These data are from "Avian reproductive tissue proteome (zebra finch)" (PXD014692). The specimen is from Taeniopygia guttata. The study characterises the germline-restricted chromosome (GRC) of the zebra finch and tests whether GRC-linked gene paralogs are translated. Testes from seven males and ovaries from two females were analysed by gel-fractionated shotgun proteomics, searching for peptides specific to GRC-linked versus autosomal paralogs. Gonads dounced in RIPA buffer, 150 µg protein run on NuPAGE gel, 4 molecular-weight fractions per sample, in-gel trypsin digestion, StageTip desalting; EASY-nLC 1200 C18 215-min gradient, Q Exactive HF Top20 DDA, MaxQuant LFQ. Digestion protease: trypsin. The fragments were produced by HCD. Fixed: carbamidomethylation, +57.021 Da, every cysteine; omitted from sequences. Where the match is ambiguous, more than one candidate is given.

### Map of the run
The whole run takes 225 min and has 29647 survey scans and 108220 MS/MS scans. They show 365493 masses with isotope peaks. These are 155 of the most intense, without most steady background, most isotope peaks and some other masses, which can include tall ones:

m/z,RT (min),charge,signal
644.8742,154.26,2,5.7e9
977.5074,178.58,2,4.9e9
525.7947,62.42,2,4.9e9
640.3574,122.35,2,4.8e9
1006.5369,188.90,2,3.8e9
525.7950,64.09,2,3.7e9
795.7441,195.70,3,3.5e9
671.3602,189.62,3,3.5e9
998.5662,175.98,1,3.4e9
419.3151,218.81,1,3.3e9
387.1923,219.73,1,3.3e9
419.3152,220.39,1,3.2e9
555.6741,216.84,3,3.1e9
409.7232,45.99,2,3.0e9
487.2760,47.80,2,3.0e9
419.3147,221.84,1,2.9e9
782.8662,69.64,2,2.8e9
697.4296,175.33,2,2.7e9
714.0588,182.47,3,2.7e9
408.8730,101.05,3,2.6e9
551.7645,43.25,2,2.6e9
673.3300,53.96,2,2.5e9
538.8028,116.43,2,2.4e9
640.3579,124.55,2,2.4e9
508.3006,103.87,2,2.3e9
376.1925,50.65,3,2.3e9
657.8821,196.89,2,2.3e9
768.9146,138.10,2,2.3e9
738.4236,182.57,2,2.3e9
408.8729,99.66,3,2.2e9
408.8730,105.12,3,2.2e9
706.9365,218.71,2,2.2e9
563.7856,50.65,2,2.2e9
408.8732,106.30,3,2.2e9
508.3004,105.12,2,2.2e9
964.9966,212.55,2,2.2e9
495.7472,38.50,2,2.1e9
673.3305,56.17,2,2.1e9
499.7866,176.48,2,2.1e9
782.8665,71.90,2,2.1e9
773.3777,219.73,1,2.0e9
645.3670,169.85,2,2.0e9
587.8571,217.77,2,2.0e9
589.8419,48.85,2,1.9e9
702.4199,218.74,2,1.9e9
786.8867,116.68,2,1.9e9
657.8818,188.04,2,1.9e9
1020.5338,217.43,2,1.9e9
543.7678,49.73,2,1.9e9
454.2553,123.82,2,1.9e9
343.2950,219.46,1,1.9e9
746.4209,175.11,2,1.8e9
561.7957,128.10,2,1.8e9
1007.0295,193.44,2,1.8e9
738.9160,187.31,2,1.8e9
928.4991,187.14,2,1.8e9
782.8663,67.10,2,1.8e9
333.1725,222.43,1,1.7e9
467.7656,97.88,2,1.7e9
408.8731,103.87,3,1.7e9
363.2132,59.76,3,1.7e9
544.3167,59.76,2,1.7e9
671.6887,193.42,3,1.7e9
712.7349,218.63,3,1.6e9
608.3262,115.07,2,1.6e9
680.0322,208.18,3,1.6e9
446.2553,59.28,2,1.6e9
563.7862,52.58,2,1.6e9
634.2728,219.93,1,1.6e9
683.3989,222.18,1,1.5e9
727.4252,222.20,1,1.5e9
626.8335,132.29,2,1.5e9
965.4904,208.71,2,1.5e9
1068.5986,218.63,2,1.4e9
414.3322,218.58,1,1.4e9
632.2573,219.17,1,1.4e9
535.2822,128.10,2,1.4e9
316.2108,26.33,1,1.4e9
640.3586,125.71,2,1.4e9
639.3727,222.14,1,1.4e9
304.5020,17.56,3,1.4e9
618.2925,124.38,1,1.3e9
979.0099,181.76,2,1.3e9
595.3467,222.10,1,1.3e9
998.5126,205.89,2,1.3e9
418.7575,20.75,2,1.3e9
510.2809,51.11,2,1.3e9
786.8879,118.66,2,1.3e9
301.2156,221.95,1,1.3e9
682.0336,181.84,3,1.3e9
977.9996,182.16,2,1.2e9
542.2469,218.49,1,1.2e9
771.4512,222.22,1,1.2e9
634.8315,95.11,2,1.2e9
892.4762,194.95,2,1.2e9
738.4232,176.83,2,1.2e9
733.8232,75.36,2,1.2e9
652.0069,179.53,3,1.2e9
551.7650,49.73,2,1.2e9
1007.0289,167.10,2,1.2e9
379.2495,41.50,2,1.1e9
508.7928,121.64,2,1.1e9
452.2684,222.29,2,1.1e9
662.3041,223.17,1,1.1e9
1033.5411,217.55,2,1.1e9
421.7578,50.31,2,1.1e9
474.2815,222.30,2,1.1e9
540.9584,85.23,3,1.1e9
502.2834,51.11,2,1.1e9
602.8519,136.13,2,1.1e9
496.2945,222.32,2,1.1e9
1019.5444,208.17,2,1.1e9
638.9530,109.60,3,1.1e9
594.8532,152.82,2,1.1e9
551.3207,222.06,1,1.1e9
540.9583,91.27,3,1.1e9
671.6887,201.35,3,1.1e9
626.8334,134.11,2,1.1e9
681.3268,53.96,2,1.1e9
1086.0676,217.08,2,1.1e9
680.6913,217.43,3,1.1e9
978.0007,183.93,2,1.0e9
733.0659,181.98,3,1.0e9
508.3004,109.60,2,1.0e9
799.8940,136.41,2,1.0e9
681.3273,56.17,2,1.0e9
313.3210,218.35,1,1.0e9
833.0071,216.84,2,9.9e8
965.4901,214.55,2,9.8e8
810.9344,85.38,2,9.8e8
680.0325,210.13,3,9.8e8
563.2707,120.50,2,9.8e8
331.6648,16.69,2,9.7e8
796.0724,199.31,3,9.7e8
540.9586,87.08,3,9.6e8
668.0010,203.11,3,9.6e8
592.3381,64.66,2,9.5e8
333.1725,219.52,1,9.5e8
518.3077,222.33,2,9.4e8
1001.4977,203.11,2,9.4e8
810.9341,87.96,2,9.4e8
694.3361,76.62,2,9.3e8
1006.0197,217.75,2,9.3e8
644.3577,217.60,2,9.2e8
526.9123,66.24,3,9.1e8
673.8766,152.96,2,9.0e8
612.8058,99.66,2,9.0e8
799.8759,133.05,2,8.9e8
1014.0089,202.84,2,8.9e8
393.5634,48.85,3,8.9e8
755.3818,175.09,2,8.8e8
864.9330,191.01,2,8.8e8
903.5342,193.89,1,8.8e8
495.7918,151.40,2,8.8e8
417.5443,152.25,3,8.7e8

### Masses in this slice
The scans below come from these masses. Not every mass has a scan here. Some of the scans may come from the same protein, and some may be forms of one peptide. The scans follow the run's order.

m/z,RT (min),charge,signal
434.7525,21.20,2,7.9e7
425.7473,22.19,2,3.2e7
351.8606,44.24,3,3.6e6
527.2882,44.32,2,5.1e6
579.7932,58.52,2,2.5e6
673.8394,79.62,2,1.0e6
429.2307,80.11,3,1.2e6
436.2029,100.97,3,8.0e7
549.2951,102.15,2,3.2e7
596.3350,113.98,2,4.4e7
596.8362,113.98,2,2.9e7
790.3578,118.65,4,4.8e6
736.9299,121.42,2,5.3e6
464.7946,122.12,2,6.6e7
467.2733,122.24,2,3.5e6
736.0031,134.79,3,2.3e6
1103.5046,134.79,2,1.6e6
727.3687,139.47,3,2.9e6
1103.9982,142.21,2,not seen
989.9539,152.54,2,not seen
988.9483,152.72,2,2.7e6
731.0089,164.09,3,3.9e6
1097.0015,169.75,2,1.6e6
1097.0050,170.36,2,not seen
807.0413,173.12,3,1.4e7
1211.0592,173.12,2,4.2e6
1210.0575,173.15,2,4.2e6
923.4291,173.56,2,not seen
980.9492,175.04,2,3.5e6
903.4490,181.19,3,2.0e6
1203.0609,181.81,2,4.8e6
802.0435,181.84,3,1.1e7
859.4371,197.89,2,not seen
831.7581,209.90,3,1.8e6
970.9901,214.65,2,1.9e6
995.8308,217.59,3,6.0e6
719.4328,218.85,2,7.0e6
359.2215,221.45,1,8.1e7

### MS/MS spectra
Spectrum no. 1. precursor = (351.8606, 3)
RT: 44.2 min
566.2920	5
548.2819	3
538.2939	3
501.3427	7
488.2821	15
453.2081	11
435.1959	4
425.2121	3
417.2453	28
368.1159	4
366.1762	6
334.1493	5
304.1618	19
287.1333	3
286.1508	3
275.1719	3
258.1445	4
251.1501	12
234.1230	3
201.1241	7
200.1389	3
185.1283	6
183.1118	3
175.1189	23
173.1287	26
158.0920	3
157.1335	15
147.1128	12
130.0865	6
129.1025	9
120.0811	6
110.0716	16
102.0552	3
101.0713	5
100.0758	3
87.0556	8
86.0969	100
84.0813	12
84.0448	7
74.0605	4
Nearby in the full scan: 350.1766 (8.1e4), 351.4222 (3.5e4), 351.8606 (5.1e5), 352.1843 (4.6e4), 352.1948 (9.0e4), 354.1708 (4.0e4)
Peptide call: LHDSLALER - firm
From: Signal peptidase complex subunit 2 (A0A674GBN7)
Peaks accounted for:
175.1189,y1
304.1618,y2
417.2453,y3
488.2821,y4
251.1501,b2
366.1762,b3
453.2081,b4
566.2920,b5
158.0920,y1-NH3
286.1508,y2-H2O
287.1333,y2-NH3
435.1959,b4-H2O
548.2819,b5-H2O
425.2121,a4
538.2939,a5
157.1335,int. LA-CO
173.1287,int. SL-CO
183.1118,int. SL-H2O
185.1283,int. LA
201.1241,int. SL
84.0448,imm(E-H2O)
86.0969,imm(L/I)
102.0552,imm(E)
110.0716,imm(H)

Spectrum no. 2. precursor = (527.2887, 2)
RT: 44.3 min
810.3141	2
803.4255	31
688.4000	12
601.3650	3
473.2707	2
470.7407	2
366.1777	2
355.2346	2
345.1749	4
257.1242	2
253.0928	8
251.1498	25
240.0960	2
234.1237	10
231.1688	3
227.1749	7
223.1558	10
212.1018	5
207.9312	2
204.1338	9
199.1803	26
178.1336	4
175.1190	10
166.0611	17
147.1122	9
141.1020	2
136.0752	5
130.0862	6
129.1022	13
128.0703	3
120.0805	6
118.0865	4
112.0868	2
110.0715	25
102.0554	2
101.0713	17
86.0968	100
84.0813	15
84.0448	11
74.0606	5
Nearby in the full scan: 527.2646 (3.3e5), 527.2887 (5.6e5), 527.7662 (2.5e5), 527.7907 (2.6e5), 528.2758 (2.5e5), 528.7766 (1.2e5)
The same neutral mass as scan 1, at another charge and at about the same time. Recurring here: scan 1's b2, b3 and y1.
Peptide call: LHDSLALER - firm
From: Signal peptidase complex subunit 2 (A0A674GBN7)
Peaks accounted for:
175.1190,y1
601.3650,y5
688.4000,y6
803.4255,y7
470.7407,y8(2+)
251.1498,b2
366.1777,b3
223.1558,a2
253.0928,int. HD
84.0448,imm(E-H2O)
86.0968,imm(L/I)
102.0554,imm(E)
110.0715,imm(H)
112.0868,imm(R-NH3)

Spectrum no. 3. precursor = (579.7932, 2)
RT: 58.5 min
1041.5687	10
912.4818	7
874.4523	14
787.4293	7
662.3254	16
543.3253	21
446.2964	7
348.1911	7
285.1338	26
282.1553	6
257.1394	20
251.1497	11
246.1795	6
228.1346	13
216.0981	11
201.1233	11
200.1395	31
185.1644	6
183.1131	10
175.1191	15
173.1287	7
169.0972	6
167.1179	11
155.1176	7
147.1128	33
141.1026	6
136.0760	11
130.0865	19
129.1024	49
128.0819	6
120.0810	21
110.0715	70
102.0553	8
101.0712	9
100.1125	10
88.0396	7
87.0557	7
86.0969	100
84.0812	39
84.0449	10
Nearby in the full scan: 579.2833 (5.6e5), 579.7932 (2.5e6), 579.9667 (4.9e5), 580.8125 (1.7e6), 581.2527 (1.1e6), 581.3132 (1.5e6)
Peptide call: HFSPEDLSVK - firm
From: Alpha-crystallin A chain (CRYAA, A0A674HC43)
Peaks accounted for:
147.1128,y1
246.1795,y2
446.2964,y4
874.4523,y8
285.1338,b2
129.1024,y1-H2O
130.0865,y1-NH3
257.1394,a2
173.1287,int. LS-CO
183.1131,int. LS-H2O
201.1233,int. LS
84.0449,imm(E-H2O)
84.0812,imm(K-NH3)
86.0969,imm(L/I)
88.0396,imm(D)
102.0553,imm(E)
110.0715,imm(H)
120.0810,imm(F)

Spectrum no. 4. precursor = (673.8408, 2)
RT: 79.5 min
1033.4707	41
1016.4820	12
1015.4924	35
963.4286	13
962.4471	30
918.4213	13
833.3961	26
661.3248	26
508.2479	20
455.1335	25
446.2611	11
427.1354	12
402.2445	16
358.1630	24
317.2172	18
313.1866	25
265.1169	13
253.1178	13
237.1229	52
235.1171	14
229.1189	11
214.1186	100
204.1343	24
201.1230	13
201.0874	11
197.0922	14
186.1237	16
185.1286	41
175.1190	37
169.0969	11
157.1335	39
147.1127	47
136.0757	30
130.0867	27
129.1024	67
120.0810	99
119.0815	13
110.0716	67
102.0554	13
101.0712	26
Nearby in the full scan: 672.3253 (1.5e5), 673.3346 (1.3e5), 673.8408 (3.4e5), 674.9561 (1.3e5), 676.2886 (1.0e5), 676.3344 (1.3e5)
Peptide call: AIFPCQDTPAVK - good
From: Leukotriene A(4) hydrolase (LTA4H, H0ZE27)
Peaks accounted for:
147.1127,y1
317.2172,y3
918.4213,y8
1015.4924,y9
508.2479,y9(2+)
185.1286,b2
129.1024,y1-H2O
130.0867,y1-NH3
157.1335,a2
101.0712,imm(Q)
120.0810,imm(F)

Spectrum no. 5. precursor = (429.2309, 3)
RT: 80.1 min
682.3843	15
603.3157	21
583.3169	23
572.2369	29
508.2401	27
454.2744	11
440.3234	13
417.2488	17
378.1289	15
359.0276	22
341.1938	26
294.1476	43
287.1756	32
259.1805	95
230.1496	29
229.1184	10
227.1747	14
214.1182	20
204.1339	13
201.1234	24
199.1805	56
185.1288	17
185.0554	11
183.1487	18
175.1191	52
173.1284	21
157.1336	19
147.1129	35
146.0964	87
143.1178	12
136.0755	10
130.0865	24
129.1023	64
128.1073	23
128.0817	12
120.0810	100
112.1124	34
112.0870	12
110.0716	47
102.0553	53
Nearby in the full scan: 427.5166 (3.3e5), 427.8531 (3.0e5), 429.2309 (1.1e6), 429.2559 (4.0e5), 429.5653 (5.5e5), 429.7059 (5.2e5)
Peptide call: IIDDFVEIHGK - firm
From: Alpha-crystallin A chain (CRYAA, A0A674HC43)
Peaks accounted for:
147.1129,y1
204.1339,y2
341.1938,y3
454.2744,y4
583.3169,y5
682.3843,y6
227.1747,b2
129.1023,y1-H2O
130.0865,y1-NH3
199.1805,a2
378.1289,int. DDF
102.0553,imm(E)
110.0716,imm(H)
120.0810,imm(F)

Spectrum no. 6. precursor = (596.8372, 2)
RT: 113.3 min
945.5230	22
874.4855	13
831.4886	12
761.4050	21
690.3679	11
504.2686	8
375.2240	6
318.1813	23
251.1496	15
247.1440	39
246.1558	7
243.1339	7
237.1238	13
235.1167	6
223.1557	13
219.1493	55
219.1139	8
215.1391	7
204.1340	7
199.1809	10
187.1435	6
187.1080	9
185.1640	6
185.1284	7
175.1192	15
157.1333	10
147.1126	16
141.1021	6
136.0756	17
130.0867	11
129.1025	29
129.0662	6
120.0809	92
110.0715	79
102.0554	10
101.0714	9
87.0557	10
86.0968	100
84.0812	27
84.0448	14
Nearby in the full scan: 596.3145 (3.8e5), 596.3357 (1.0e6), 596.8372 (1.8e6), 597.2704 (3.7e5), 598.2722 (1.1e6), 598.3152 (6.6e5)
Peptide call: VFALASVEVEK with an M+1 precursor - firm
From: Leucine zipper and CTNNBIP1 domain containing (LZIC, A0A674GVQ5)
Peaks accounted for:
147.1126,y1
375.2240,y3
504.2686,y4
690.3679,y6
761.4050,y7
874.4855,y8
945.5230,y9
247.1440,b2
318.1813,b3
129.1025,y1-H2O
130.0867,y1-NH3
219.1493,a2
157.1333,int. AL-CO
185.1284,int. AL
187.1080,int. SV
219.1139,int. FA
84.0448,imm(E-H2O)
84.0812,imm(K-NH3)
86.0968,imm(L/I)
102.0554,imm(E)
120.0809,imm(F)

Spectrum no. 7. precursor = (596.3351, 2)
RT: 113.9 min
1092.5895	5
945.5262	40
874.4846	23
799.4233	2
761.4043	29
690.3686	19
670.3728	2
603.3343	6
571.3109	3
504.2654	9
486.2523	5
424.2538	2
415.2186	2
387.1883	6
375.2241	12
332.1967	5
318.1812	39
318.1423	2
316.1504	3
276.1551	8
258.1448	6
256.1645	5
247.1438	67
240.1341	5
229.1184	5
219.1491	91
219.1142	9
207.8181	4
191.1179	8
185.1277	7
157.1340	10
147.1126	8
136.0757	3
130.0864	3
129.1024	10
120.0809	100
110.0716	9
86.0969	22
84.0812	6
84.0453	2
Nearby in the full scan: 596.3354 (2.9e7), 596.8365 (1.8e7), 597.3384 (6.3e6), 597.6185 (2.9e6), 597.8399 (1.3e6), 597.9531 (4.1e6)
Peptide call: VFALASVEVEK - firm
From: Leucine zipper and CTNNBIP1 domain containing (LZIC, A0A674GVQ5)
Peaks accounted for:
147.1126,y1
276.1551,y2
375.2241,y3
504.2654,y4
603.3343,y5
690.3686,y6
761.4043,y7
874.4846,y8
945.5262,y9
1092.5895,y10
247.1438,b2
318.1812,b3
129.1024,y1-H2O
130.0864,y1-NH3
258.1448,y2-H2O
486.2523,y4-H2O
219.1491,a2
157.1340,int. AL-CO
185.1277,int. AL
191.1179,int. FA-CO
219.1142,int. FA
229.1184,int. VE
256.1645,int. ALA
316.1504,int. SVE
332.1967,int. FAL
387.1883,int. ASVE
415.2186,int. SVEV
84.0453,imm(E-H2O)
84.0812,imm(K-NH3)
86.0969,imm(L/I)
120.0809,imm(F)

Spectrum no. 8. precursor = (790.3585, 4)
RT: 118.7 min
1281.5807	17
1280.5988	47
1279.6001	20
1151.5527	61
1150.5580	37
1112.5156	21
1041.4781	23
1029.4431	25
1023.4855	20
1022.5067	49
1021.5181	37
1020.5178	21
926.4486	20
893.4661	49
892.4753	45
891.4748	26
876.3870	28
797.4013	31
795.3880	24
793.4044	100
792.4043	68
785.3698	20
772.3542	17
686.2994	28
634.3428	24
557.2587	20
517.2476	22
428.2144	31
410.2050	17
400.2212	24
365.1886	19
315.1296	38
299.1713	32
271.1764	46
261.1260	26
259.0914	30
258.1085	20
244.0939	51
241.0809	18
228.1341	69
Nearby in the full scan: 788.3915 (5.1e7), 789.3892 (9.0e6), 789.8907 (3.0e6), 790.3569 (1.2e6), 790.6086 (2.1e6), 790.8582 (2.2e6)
Peptide call: LM[+15.9949]QQLQDLEECREELDADEYEETKK - good
From: Leucine zipper and CTNNBIP1 domain containing (LZIC, A0A674GVQ5)
Peaks accounted for:
634.3428,y5
797.4013,y6
926.4486,y7
1041.4781,y8
1112.5156,y9
261.1260,b2
517.2476,b4
772.3542,b12-NH3(2+)

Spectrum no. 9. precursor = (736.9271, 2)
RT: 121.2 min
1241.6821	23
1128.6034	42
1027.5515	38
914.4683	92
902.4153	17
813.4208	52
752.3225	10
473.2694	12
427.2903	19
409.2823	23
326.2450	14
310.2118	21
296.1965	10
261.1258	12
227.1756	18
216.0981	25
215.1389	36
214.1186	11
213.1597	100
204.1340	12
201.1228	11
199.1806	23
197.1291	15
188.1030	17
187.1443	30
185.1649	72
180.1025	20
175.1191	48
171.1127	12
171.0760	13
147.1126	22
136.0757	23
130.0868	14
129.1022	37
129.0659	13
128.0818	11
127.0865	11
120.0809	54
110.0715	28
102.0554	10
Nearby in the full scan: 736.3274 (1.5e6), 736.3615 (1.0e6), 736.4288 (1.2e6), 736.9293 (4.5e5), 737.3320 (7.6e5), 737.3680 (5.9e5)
Peptide call: none found

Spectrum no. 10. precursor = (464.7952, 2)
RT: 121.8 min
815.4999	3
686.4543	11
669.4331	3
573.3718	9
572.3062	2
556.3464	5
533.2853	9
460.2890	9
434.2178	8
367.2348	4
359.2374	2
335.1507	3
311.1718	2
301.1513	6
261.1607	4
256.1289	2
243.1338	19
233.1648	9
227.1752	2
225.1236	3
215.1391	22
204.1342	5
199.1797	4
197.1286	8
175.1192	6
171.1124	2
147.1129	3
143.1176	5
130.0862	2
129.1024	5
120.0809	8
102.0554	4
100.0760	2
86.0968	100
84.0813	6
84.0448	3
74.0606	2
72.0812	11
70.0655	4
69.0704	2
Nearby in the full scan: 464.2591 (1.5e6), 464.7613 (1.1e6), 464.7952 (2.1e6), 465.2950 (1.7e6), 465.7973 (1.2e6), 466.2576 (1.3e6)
Peptide call: LEILTALR - good
From: Leucine zipper and CTNNBIP1 domain containing (LZIC, A0A674GVQ5)
Peaks accounted for:
175.1192,y1
359.2374,y3
460.2890,y4
573.3718,y5
686.4543,y6
815.4999,y7
243.1338,b2
556.3464,y5-NH3
669.4331,y6-NH3
225.1236,b2-H2O
215.1391,a2
199.1797,int. IL-CO
227.1752,int. IL
74.0606,imm(T)
84.0448,imm(E-H2O)
86.0968,imm(L/I)
102.0554,imm(E)

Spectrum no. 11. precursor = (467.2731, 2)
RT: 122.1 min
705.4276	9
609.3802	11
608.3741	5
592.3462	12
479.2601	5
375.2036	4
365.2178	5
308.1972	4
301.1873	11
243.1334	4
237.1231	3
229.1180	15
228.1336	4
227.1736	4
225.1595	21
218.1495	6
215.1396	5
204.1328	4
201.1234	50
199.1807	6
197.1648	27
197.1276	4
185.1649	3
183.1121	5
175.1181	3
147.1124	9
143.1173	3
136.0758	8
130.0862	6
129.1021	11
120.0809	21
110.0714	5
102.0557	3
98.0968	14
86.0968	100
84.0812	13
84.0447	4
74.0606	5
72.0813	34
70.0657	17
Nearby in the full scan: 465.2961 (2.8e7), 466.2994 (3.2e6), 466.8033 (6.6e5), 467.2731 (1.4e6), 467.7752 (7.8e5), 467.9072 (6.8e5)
Peptide call: DLILNFAK - good
From: 6-phosphofructo-2-kinase/fructose-2,6-bisphosphatase 2 (PFKFB2, A0A674HJR1)
Peaks accounted for:
147.1124,y1
218.1495,y2
365.2178,y3
479.2601,y4
592.3462,y5
705.4276,y6
229.1180,b2
129.1021,y1-H2O
130.0862,y1-NH3
201.1234,a2
199.1807,int. LI-CO
227.1736,int. LI
228.1336,int. LN
375.2036,int. LNF
84.0812,imm(K-NH3)
86.0968,imm(L/I)
120.0809,imm(F)

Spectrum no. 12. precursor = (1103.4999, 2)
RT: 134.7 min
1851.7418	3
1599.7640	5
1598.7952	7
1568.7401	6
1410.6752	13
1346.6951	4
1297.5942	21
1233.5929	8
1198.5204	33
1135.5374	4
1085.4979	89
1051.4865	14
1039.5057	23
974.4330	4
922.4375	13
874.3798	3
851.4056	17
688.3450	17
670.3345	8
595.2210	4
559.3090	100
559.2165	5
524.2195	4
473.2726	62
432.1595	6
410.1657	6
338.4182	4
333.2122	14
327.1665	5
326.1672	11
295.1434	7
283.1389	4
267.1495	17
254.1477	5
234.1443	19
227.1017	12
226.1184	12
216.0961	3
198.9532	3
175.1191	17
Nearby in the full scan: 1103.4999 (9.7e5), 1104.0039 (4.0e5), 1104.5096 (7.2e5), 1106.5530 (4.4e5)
Peptide call: FFDNNGTLVM[+15.9949]EAYEPEVSK - firm
From: Signal peptidase complex subunit 2 (A0A674GBN7)
Peaks accounted for:
234.1443,y2
333.2122,y3
559.3090,y5
688.3450,y6
851.4056,y7
922.4375,y8
1051.4865,y9
1198.5204,y10
1297.5942,y11
1410.6752,y12
1568.7401,y14
295.1434,b2
410.1657,b3
524.2195,b4
670.3345,y6-H2O
1233.5929,y11-CH4SO
267.1495,a2
227.1017,int. EP
326.1672,int. PEV

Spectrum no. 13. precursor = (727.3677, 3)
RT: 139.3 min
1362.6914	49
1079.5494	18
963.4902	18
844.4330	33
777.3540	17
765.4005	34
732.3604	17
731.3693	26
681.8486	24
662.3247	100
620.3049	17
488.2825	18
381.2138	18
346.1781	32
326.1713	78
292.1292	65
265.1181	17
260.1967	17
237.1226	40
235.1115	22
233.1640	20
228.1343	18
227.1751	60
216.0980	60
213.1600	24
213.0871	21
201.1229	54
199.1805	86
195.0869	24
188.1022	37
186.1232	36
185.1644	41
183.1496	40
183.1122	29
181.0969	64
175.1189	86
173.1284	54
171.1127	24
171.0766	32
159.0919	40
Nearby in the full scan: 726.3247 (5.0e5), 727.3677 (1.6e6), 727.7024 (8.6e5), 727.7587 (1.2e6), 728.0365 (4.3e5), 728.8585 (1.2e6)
Peptide call: VTYQPLDPDANDKDLSFIK with an M+1 precursor - tentative
From: 6-phosphofructo-2-kinase/fructose-2,6-bisphosphatase 2 (PFKFB2, A0A674HJR1), if the peptide is right
Peaks accounted for:
260.1967,y2
1362.6914,y12
681.8486,y12(2+)
844.4330,y15(2+)
201.1229,b2
183.1122,b2-H2O
346.1781,b3-H2O
173.1284,a2

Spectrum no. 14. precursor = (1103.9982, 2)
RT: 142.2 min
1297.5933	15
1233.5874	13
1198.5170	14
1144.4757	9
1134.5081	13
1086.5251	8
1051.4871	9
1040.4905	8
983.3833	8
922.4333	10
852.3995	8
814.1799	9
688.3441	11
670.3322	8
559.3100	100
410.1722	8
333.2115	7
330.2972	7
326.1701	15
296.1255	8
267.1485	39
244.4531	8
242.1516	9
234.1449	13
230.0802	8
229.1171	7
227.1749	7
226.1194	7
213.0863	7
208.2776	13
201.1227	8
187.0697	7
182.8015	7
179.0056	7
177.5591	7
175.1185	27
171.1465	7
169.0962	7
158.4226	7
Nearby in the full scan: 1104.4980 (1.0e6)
Compared with scan 12, the neutral mass is about 1.00 Da heavier. The peaks in common include scan 12's y2, y3, y5, y6, y8, y9, y10 and y11.
Peptide call: FFDNN[+0.9840]GTLVM[+15.9949]EAYEPEVSK - fair; else FFDN[+0.9840]NGTLVM[+15.9949]EAYEPEVSK - speculative
From: Signal peptidase complex subunit 2 (A0A674GBN7)
Peaks accounted for (top candidate):
234.1449,y2
333.2115,y3
559.3100,y5
688.3441,y6
922.4333,y8
1051.4871,y9
1198.5170,y10
1297.5933,y11
410.1722,b3
670.3322,y6-H2O
1233.5874,y11-CH4SO
267.1485,a2
201.1227,int. EV-CO
229.1171,int. EV
326.1701,int. PEV

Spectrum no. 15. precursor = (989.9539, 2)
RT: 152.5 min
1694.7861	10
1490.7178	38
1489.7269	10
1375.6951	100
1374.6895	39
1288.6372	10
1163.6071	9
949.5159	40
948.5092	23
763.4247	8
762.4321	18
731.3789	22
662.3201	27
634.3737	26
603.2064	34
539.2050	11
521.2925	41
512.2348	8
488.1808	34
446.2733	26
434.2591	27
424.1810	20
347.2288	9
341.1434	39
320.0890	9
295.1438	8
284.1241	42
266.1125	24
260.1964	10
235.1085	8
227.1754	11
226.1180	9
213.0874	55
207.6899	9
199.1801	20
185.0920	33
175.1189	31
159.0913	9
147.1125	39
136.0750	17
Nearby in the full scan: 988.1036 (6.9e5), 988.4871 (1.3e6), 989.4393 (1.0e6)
Peptide call: DPAGM[+15.9949]DPDDVWQLSSSLK with an M+2 precursor - firm
From: Signal peptidase complex subunit 2 (A0A674GBN7)
Peaks accounted for:
147.1125,y1
260.1964,y2
347.2288,y3
434.2591,y4
521.2925,y5
634.3737,y6
762.4321,y7
948.5092,y8
1374.6895,y12
1489.7269,y13
213.0874,b2
284.1241,b3
341.1434,b4
488.1808,b5
603.2064,b6
266.1125,b3-H2O
424.1810,b5-CH4SO
539.2050,b6-CH4SO
185.0920,a2
226.1180,int. PAG
320.0890,int. GM[+15.9949]D
159.0913,imm(W)
949.5159,y8 13C
1375.6951,y12 13C
1490.7178,y13 13C

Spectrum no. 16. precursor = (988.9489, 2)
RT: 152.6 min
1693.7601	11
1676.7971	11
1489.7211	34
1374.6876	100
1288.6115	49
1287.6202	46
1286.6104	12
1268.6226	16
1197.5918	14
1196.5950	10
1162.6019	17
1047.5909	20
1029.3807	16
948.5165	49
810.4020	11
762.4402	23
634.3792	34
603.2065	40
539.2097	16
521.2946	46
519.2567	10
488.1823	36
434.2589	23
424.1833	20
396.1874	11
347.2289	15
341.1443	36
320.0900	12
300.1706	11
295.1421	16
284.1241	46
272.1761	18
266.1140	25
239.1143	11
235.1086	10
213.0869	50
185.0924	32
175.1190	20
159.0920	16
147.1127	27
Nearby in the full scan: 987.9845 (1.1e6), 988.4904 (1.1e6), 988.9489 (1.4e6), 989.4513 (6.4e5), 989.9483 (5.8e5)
Peptide call: DPAGM[+15.9949]DPDDVWQLSSSLK - firm
From: Signal peptidase complex subunit 2 (A0A674GBN7)
Peaks accounted for:
147.1127,y1
347.2289,y3
434.2589,y4
521.2946,y5
634.3792,y6
762.4402,y7
948.5165,y8
1047.5909,y9
1162.6019,y10
1374.6876,y12
1489.7211,y13
1693.7601,y15
213.0869,b2
284.1241,b3
341.1443,b4
488.1823,b5
603.2065,b6
1029.3807,b10
266.1140,b3-H2O
424.1833,b5-CH4SO
539.2097,b6-CH4SO
185.0924,a2
320.0900,int. GM[+15.9949]D
159.0920,imm(W)

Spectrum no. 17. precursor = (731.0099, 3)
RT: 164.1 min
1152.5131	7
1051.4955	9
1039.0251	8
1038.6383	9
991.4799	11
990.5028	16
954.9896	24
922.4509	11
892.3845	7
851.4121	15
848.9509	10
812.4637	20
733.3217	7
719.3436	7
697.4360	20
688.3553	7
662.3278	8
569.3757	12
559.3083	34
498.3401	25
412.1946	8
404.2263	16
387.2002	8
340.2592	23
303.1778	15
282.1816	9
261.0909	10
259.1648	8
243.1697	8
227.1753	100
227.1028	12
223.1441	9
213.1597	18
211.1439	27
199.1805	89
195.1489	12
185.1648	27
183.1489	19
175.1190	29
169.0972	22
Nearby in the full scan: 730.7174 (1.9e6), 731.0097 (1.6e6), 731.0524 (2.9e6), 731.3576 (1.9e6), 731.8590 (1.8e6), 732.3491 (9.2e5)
Peptide call: FFDNNGTLVMEAYEPEVSK with an M+1 precursor - fair; else FFDNN[+0.9840]GTLVMEAYEPEVSK - speculative
Deamidation and a 13C precursor both add about 1 Da.
From: Signal peptidase complex subunit 2 (A0A674GBN7)
Peaks accounted for (top candidate):
559.3083,y5
688.3553,y6
851.4121,y7
922.4509,y8
1051.4955,y9
892.3845,b8-NH3

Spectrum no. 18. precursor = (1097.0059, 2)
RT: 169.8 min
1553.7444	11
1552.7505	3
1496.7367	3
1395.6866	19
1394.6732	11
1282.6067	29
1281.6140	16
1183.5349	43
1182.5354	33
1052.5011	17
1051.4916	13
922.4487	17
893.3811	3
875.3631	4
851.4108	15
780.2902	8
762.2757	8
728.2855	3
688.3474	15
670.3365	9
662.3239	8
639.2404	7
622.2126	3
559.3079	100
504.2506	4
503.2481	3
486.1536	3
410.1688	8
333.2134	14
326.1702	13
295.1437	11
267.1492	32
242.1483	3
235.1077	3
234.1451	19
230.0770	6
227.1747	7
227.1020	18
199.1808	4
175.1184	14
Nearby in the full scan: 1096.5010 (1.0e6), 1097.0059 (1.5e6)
Peptide call: FFDNN[+0.9840]GTLVMEAYEPEVSK with an M+2 precursor - fair; else FFDN[+0.9840]NGTLVMEAYEPEVSK with an M+2 precursor - speculative
From: Signal peptidase complex subunit 2 (A0A674GBN7)
Peaks accounted for (top candidate):
234.1451,y2
333.2134,y3
559.3079,y5
688.3474,y6
851.4108,y7
922.4487,y8
1051.4916,y9
1182.5354,y10
1281.6140,y11
1394.6732,y12
1552.7505,y14
295.1437,b2
410.1688,b3
639.2404,b5
670.3365,y6-H2O
622.2126,b5-NH3
780.2902,b7-NH3
267.1492,a2
227.1020,int. EP
230.0770,int. DN
235.1077,int. AY
326.1702,int. PEV
1052.5011,y9 13C
1183.5349,y10 13C
1282.6067,y11 13C
1395.6866,y12 13C
1553.7444,y14 13C

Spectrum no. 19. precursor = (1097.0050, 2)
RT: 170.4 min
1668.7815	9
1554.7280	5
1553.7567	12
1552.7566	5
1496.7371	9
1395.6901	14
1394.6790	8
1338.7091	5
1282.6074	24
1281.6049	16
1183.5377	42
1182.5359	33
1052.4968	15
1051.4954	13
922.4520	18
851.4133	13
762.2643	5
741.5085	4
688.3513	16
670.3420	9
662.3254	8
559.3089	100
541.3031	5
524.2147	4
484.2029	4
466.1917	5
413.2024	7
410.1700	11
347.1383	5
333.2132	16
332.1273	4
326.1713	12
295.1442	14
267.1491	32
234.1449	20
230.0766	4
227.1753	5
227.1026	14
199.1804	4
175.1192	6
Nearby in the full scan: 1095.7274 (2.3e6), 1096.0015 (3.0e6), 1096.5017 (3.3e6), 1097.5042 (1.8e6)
Peptide call: FFDNN[+0.9840]GTLVMEAYEPEVSK with an M+2 precursor - fair; else FFDNNGTLVMEAYEPEVSK with an M+3 precursor - speculative
Deamidation and a 13C precursor both add about 1 Da.
From: Signal peptidase complex subunit 2 (A0A674GBN7)
Peaks accounted for (top candidate):
234.1449,y2
333.2132,y3
559.3089,y5
688.3513,y6
851.4133,y7
922.4520,y8
1051.4954,y9
1182.5359,y10
1281.6049,y11
1394.6790,y12
1552.7566,y14
295.1442,b2
410.1700,b3
524.2147,b4
541.3031,y5-H2O
670.3420,y6-H2O
267.1491,a2
227.1026,int. EP
230.0766,int. DN
326.1713,int. PEV
332.1273,int. MEA
413.2024,int. PEVS
1052.4968,y9 13C
1183.5377,y10 13C
1282.6074,y11 13C
1395.6901,y12 13C
1553.7567,y14 13C

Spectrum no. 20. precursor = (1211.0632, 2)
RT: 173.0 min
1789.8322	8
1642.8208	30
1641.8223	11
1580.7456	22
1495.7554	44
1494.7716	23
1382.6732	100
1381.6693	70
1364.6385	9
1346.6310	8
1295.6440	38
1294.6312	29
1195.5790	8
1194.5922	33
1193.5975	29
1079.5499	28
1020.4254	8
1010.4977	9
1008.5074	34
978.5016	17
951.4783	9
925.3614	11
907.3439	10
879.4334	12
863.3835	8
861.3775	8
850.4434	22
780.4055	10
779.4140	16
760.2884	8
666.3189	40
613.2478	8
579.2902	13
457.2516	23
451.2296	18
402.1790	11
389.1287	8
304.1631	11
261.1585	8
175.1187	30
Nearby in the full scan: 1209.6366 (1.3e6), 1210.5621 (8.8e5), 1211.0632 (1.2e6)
Peptide call: LTGDDEM[+15.9949]FLSTNAGTALSQFER with an M+2 precursor - firm
From: Leucine zipper and CTNNBIP1 domain containing (LZIC, A0A674GVQ5)
Peaks accounted for:
175.1187,y1
304.1631,y2
451.2296,y3
579.2902,y4
666.3189,y5
779.4140,y6
850.4434,y7
951.4783,y8
1008.5074,y9
1079.5499,y10
1193.5975,y11
1294.6312,y12
1381.6693,y13
1494.7716,y14
1641.8223,y15
925.3614,b8
1364.6385,y13-NH3
613.2478,b6-H2O
760.2884,b7-H2O
907.3439,b8-H2O
1020.4254,b9-H2O
261.1585,int. FL
389.1287,int. TGDD
1194.5922,y11 13C
1295.6440,y12 13C
1382.6732,y13 13C
1642.8208,y15 13C

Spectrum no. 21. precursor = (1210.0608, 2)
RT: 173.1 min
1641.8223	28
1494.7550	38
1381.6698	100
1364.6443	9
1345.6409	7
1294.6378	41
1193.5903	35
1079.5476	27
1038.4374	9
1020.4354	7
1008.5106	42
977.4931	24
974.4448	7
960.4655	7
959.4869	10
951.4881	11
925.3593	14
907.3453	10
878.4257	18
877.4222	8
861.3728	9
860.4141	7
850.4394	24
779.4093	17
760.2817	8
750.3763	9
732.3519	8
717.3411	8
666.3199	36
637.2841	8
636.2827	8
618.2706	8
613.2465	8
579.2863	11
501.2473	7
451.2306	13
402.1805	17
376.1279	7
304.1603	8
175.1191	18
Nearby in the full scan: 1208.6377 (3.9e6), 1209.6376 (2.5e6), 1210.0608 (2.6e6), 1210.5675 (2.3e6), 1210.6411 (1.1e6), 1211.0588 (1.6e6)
Peptide call: LTGDDEM[+15.9949]FLSTNAGTALSQFER - firm
From: Leucine zipper and CTNNBIP1 domain containing (LZIC, A0A674GVQ5)
Peaks accounted for:
175.1191,y1
304.1603,y2
451.2306,y3
579.2863,y4
666.3199,y5
779.4093,y6
850.4394,y7
951.4881,y8
1008.5106,y9
1079.5476,y10
1193.5903,y11
1294.6378,y12
1381.6698,y13
1494.7550,y14
1641.8223,y15
925.3593,b8
1038.4374,b9
1364.6443,y13-NH3
613.2465,b6-H2O
760.2817,b7-H2O
907.3453,b8-H2O
974.4448,b9-CH4SO
1020.4354,b9-H2O

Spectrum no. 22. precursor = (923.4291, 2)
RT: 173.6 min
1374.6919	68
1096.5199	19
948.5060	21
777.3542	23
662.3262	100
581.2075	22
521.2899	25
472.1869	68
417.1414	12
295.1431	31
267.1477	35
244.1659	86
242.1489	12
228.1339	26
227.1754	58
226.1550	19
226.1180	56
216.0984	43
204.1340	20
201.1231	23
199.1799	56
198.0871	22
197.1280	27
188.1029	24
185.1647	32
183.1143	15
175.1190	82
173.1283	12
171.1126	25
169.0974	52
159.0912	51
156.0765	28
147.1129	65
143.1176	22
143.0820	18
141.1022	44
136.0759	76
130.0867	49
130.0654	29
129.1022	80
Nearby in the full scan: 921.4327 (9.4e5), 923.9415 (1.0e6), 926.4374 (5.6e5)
Against scan 16, this peptide measures about 131.04 Da lighter. Shared peaks include that scan's y1, y5, y8 and y12.
Peptide call: PAGMDPDDVWQLSSSLK - fair
From: Signal peptidase complex subunit 2 (A0A674GBN7), if the peptide is right
Peaks accounted for:
147.1129,y1
521.2899,y5
948.5060,y8
1374.6919,y12
169.0974,b2
226.1180,b3
472.1869,b5
129.1022,y1-H2O
130.0867,y1-NH3
141.1022,a2
159.0912,imm(W)

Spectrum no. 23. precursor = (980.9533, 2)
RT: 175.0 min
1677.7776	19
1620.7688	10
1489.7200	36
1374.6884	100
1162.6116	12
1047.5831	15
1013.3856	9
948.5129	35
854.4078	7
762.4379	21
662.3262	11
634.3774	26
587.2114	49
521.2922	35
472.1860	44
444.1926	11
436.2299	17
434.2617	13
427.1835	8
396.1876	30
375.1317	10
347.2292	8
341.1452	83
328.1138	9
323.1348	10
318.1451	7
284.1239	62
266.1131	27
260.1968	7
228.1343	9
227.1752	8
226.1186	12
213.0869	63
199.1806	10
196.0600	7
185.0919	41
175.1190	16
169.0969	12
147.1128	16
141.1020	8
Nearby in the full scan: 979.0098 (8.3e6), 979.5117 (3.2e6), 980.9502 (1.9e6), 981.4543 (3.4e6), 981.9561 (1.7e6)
Compared with scan 16, the neutral mass is about 15.99 Da lighter. Recurring here: that scan's y5, y6, y7, y8, y9, y10, y12 and y13. Moved by the same mass: scan 16's b5 to 472.1860, b6 to 587.2114, b10 to 1013.3856, y15 to 1677.7776.
Peptide call: DPAGMDPDDVWQLSSSLK - firm
From: Signal peptidase complex subunit 2 (A0A674GBN7)
Peaks accounted for:
147.1128,y1
260.1968,y2
347.2292,y3
434.2617,y4
521.2922,y5
634.3774,y6
762.4379,y7
948.5129,y8
1047.5831,y9
1162.6116,y10
1374.6884,y12
1489.7200,y13
1620.7688,y14
1677.7776,y15
213.0869,b2
284.1239,b3
341.1452,b4
472.1860,b5
587.2114,b6
1013.3856,b10
266.1131,b3-H2O
323.1348,b4-H2O
185.0919,a2
444.1926,a5
141.1020,int. PA-CO
169.0969,int. PA
226.1186,int. PAG
328.1138,int. DPD
375.1317,int. AGMD
427.1835,int. PDDV

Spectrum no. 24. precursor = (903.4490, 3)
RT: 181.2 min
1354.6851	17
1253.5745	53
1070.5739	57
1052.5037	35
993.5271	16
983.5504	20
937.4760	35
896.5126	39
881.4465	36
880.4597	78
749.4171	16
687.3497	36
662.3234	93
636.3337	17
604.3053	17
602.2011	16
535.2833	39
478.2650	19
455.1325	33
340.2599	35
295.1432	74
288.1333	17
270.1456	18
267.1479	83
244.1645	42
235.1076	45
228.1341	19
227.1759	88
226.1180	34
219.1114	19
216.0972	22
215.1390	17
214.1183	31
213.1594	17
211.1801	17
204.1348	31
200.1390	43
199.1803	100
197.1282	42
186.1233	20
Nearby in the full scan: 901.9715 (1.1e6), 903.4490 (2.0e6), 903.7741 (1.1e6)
Peptide call: LPANVDQAAITCSLSNDGMLTFSGPK with an M+1 precursor - good
From: Alpha-crystallin A chain (CRYAA, A0A674HC43)
Peaks accounted for:
244.1645,y2
535.2833,y5
636.3337,y6
749.4171,y7
937.4760,y9
1052.5037,y10
1253.5745,y12
880.4597,b9
993.5271,b10
478.2650,b5-NH3

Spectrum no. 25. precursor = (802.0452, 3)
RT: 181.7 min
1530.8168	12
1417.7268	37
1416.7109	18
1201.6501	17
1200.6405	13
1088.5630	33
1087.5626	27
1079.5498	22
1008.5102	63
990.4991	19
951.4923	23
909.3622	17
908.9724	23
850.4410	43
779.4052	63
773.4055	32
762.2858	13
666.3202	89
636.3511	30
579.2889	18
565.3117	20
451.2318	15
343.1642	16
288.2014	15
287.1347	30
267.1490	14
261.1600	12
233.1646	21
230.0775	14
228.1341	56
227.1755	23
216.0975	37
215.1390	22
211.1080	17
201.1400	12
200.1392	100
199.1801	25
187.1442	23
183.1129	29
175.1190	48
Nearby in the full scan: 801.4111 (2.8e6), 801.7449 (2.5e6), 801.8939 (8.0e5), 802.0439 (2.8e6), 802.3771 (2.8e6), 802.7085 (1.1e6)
Peptide call: LTGDDEMFLSTNAGTALSQFER with an M+1 precursor - firm
From: Leucine zipper and CTNNBIP1 domain containing (LZIC, A0A674GVQ5)
Peaks accounted for:
175.1190,y1
451.2318,y3
579.2889,y4
666.3202,y5
779.4052,y6
850.4410,y7
951.4923,y8
1008.5102,y9
1079.5498,y10
215.1390,b2
909.3622,b8
287.1347,y2-NH3
990.4991,y9-H2O
187.1442,a2
216.0975,int. TN
233.1646,int. FL-CO
261.1600,int. FL

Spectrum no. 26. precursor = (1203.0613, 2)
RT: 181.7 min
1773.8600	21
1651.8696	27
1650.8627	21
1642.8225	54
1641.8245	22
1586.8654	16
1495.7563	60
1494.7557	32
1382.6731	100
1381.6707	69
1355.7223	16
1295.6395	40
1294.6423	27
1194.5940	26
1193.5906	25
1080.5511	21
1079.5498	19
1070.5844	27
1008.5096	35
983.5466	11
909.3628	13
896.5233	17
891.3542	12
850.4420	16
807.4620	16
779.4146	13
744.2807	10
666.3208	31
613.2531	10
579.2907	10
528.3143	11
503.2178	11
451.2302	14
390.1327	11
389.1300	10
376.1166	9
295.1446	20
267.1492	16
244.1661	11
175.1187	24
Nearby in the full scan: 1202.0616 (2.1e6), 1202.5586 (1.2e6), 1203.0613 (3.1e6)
Peptide call: LTGDDEMFLSTNAGTALSQFER with an M+2 precursor - firm
From: Leucine zipper and CTNNBIP1 domain containing (LZIC, A0A674GVQ5)
Peaks accounted for:
175.1187,y1
451.2302,y3
579.2907,y4
666.3208,y5
850.4420,y7
1008.5096,y9
1079.5498,y10
1193.5906,y11
1294.6423,y12
1381.6707,y13
1494.7557,y14
1641.8245,y15
909.3628,b8
613.2531,b6-H2O
744.2807,b7-H2O
891.3542,b8-H2O
244.1661,a3
376.1166,int. DEM
389.1300,int. TGDD
1080.5511,y10 13C
1194.5940,y11 13C
1295.6395,y12 13C
1382.6731,y13 13C
1495.7563,y14 13C
1642.8225,y15 13C

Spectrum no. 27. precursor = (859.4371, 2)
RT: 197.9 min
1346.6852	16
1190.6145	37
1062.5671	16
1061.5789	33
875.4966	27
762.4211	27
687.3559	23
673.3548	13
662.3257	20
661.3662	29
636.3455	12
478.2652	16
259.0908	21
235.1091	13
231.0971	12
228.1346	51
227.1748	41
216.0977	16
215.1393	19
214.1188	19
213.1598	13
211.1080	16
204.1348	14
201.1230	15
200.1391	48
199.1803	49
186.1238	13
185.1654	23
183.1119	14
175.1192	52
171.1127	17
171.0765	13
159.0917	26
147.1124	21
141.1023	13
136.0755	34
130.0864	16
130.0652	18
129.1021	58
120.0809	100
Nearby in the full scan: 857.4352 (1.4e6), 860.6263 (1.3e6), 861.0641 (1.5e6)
Peptide call: EELGVEWLTPELFR - good
From: Deoxyribose-phosphate aldolase (DERA, H0ZQ69)
Peaks accounted for:
175.1192,y1
661.3662,y5
762.4211,y6
875.4966,y7
1061.5789,y8
1190.6145,y9
1346.6852,y11
259.0908,b2
636.3455,y10-H2O(2+)
231.0971,a2
120.0809,imm(F)
159.0917,imm(W)

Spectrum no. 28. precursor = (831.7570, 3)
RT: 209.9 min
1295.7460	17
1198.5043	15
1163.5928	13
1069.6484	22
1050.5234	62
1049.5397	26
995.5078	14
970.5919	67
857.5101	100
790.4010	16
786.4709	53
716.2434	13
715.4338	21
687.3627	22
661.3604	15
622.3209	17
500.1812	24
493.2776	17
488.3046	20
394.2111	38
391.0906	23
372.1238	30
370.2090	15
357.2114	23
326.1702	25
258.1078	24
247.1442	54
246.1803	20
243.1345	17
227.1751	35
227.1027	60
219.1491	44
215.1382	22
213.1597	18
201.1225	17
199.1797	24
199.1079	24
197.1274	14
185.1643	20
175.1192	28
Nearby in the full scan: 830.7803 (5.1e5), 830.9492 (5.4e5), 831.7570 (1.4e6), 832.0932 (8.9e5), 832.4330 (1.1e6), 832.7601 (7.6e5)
Peptide call: VFFVESVCDDPEVIAANILEVK - firm
From: 6-phosphofructo-2-kinase/fructose-2,6-bisphosphatase 2 (PFKFB2, A0A674HJR1)
Peaks accounted for:
246.1803,y2
488.3046,y4
715.4338,y6
786.4709,y7
857.5101,y8
970.5919,y9
1069.6484,y10
1295.7460,y12
1050.5234,y19(2+)
247.1442,b2
394.2111,b3
493.2776,b4
622.3209,b5
1198.5043,b10
357.2114,y3-H2O
790.4010,b7-H2O
219.1491,a2
185.1643,int. VI-CO
199.1079,int. PE-CO
199.1797,int. IL-CO
213.1597,int. VI
215.1382,int. LE-CO
227.1027,int. PE
227.1751,int. IL
243.1345,int. LE
326.1702,int. PEV
370.2090,int. IAAN
391.0906,int. CDD

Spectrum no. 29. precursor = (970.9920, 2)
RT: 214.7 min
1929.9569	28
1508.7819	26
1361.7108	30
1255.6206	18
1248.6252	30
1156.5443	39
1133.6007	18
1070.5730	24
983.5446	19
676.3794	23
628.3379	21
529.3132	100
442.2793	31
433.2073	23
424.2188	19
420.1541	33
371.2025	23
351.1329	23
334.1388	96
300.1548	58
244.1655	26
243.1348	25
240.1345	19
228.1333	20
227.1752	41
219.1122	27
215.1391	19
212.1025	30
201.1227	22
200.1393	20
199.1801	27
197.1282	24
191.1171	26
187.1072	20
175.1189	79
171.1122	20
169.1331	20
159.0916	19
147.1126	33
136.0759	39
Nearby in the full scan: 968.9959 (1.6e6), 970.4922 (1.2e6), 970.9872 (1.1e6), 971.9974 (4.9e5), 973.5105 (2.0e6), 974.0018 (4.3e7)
Peptide call: AFDVFLDSLQEFPWVK - firm
From: Death domain-containing protein CRADD (CRADD, A0A674GWW3)
Peaks accounted for:
147.1126,y1
529.3132,y4
676.3794,y5
1133.6007,y9
1248.6252,y10
1361.7108,y11
1508.7819,y12
219.1122,b2
334.1388,b3
433.2073,b4
191.1171,a2
159.0916,imm(W)

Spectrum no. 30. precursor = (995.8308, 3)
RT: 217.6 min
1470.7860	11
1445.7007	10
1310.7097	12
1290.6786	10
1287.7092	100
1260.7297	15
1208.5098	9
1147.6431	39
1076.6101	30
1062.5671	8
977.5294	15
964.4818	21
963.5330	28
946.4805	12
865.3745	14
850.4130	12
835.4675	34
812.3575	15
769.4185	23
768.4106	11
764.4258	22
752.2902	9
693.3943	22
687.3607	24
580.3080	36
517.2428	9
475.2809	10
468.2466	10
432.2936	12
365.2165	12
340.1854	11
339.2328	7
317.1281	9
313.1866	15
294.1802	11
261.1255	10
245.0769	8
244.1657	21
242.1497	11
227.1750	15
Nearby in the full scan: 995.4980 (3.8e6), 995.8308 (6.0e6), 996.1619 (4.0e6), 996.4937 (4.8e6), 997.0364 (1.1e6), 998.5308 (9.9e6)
Peptide call: IM[+15.9949]SGDMTLVDELSGMQLAIQAAISQAFK with an M+1 precursor - good; else IMSGDM[+15.9949]TLVDELSGMQLAIQAAISQAFK with an M+1 precursor - speculative
These differ only in where the modification sits.
From: Leucine zipper and CTNNBIP1 domain containing (LZIC, A0A674GVQ5)
Peaks accounted for (top candidate):
294.1802,y2
365.2165,y3
580.3080,y5
693.3943,y6
764.4258,y7
835.4675,y8
963.5330,y9
1076.6101,y10
1147.6431,y11
1260.7297,y12
261.1255,b2
752.2902,b7
865.3745,b8
1208.5098,b11
242.1497,int. QL
245.0769,int. DE
313.1866,int. QLA
317.1281,int. GMQ

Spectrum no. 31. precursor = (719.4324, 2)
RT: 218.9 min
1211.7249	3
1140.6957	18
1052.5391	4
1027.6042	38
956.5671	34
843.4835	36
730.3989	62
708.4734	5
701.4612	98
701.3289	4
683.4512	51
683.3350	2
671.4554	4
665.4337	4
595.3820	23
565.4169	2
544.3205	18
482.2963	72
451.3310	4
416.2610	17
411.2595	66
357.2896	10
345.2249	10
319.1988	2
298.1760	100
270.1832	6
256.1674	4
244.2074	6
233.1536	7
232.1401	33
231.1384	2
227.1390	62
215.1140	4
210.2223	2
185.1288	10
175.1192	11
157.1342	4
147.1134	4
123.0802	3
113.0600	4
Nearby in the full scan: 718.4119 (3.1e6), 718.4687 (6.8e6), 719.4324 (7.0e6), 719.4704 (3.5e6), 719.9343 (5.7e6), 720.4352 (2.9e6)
Peptide call: [+42.0106]-ALALALLWQALGR - firm
From: Cytosolic iron-sulfur assembly component 2A (CIAO2A, H0ZHR9)
Peaks accounted for:
175.1192,y1
232.1401,y2
345.2249,y3
416.2610,y4
544.3205,y5
730.3989,y6
843.4835,y7
956.5671,y8
1027.6042,y9
1140.6957,y10
1211.7249,y11
227.1390,b2
298.1760,b3
411.2595,b4
482.2963,b5
595.3820,b6
215.1140,y2-NH3
270.1832,a3
157.1342,int. LA-CO
185.1288,int. LA
256.1674,int. ALA

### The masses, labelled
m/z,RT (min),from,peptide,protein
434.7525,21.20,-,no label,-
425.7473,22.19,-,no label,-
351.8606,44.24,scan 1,LHDSLALER,Signal peptidase complex subunit 2 (A0A674GBN7)
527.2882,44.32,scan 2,LHDSLALER,Signal peptidase complex subunit 2 (A0A674GBN7)
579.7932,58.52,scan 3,HFSPEDLSVK,CRYAA
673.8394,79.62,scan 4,AIFPCQDTPAVK,LTA4H
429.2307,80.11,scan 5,IIDDFVEIHGK,CRYAA
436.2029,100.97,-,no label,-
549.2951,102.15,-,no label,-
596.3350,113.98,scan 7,VFALASVEVEK,LZIC
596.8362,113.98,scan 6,VFALASVEVEK with an M+1 precursor,LZIC
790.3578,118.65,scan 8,LM[+15.9949]QQLQDLEECREELDADEYEETKK,LZIC
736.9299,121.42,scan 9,no label,-
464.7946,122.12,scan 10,LEILTALR,LZIC
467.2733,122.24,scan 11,DLILNFAK,PFKFB2
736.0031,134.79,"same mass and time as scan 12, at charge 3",FFDNNGTLVM[+15.9949]EAYEPEVSK,Signal peptidase complex subunit 2 (A0A674GBN7)
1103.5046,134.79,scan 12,FFDNNGTLVM[+15.9949]EAYEPEVSK,Signal peptidase complex subunit 2 (A0A674GBN7)
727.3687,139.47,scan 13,VTYQPLDPDANDKDLSFIK with an M+1 precursor (uncertain),"PFKFB2, if the peptide is right"
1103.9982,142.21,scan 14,FFDNN[+0.9840]GTLVM[+15.9949]EAYEPEVSK (uncertain),Signal peptidase complex subunit 2 (A0A674GBN7)
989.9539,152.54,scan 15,DPAGM[+15.9949]DPDDVWQLSSSLK with an M+2 precursor,Signal peptidase complex subunit 2 (A0A674GBN7)
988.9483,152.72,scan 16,DPAGM[+15.9949]DPDDVWQLSSSLK,Signal peptidase complex subunit 2 (A0A674GBN7)
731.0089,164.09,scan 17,FFDNNGTLVMEAYEPEVSK with an M+1 precursor (uncertain),Signal peptidase complex subunit 2 (A0A674GBN7)
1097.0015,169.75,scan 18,FFDNN[+0.9840]GTLVMEAYEPEVSK with an M+2 precursor (uncertain),Signal peptidase complex subunit 2 (A0A674GBN7)
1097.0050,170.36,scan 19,FFDNN[+0.9840]GTLVMEAYEPEVSK with an M+2 precursor (uncertain),Signal peptidase complex subunit 2 (A0A674GBN7)
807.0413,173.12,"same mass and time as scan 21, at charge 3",LTGDDEM[+15.9949]FLSTNAGTALSQFER,LZIC
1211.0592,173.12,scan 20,LTGDDEM[+15.9949]FLSTNAGTALSQFER with an M+2 precursor,LZIC
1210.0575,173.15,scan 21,LTGDDEM[+15.9949]FLSTNAGTALSQFER,LZIC
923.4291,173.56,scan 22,PAGMDPDDVWQLSSSLK (uncertain),"Signal peptidase complex subunit 2 (A0A674GBN7), if the peptide is right"
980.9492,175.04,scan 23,DPAGMDPDDVWQLSSSLK,Signal peptidase complex subunit 2 (A0A674GBN7)
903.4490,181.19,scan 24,LPANVDQAAITCSLSNDGMLTFSGPK with an M+1 precursor,CRYAA
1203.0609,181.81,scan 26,LTGDDEMFLSTNAGTALSQFER with an M+2 precursor,LZIC
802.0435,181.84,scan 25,LTGDDEMFLSTNAGTALSQFER with an M+1 precursor,LZIC
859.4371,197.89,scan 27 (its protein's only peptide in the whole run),EELGVEWLTPELFR,DERA (rests on one peptide)
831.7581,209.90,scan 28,VFFVESVCDDPEVIAANILEVK,PFKFB2
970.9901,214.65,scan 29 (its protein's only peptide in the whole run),AFDVFLDSLQEFPWVK,CRADD (rests on one peptide)
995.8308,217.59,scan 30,IM[+15.9949]SGDMTLVDELSGMQLAIQAAISQAFK with an M+1 precursor (site uncertain),LZIC
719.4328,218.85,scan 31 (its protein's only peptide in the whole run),[+42.0106]-ALALALLWQALGR,CIAO2A (rests on one peptide)
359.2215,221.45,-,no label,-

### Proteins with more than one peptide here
- Scans 1, 2, 12, 14, 15, 16, 17, 18, 19 and 23: 3 peptides of Signal peptidase complex subunit 2 (A0A674GBN7). These scans cover residues 8-25 and 57-84 of its 87 residues. Scan 22 may belong here too.
- Scans 3, 5 and 24: 3 peptides of Alpha-crystallin A chain (CRYAA, A0A674HC43). These scans cover residues 79-99 and 120-145 of its 173 residues.
- Scans 6, 7, 8, 10, 20, 21, 25, 26 and 30: 5 peptides of Leucine zipper and CTNNBIP1 domain containing (LZIC, A0A674GVQ5). These scans cover residues 23-47, 63-90, 132-139, 145-166 and 177-187 of its 190 residues.
- Scans 11 and 28: 2 peptides of 6-phosphofructo-2-kinase/fructose-2,6-bisphosphatase 2 (PFKFB2, A0A674HJR1). These scans cover residues 131-138 and 144-165 of its 579 residues. Scan 13 may belong here too.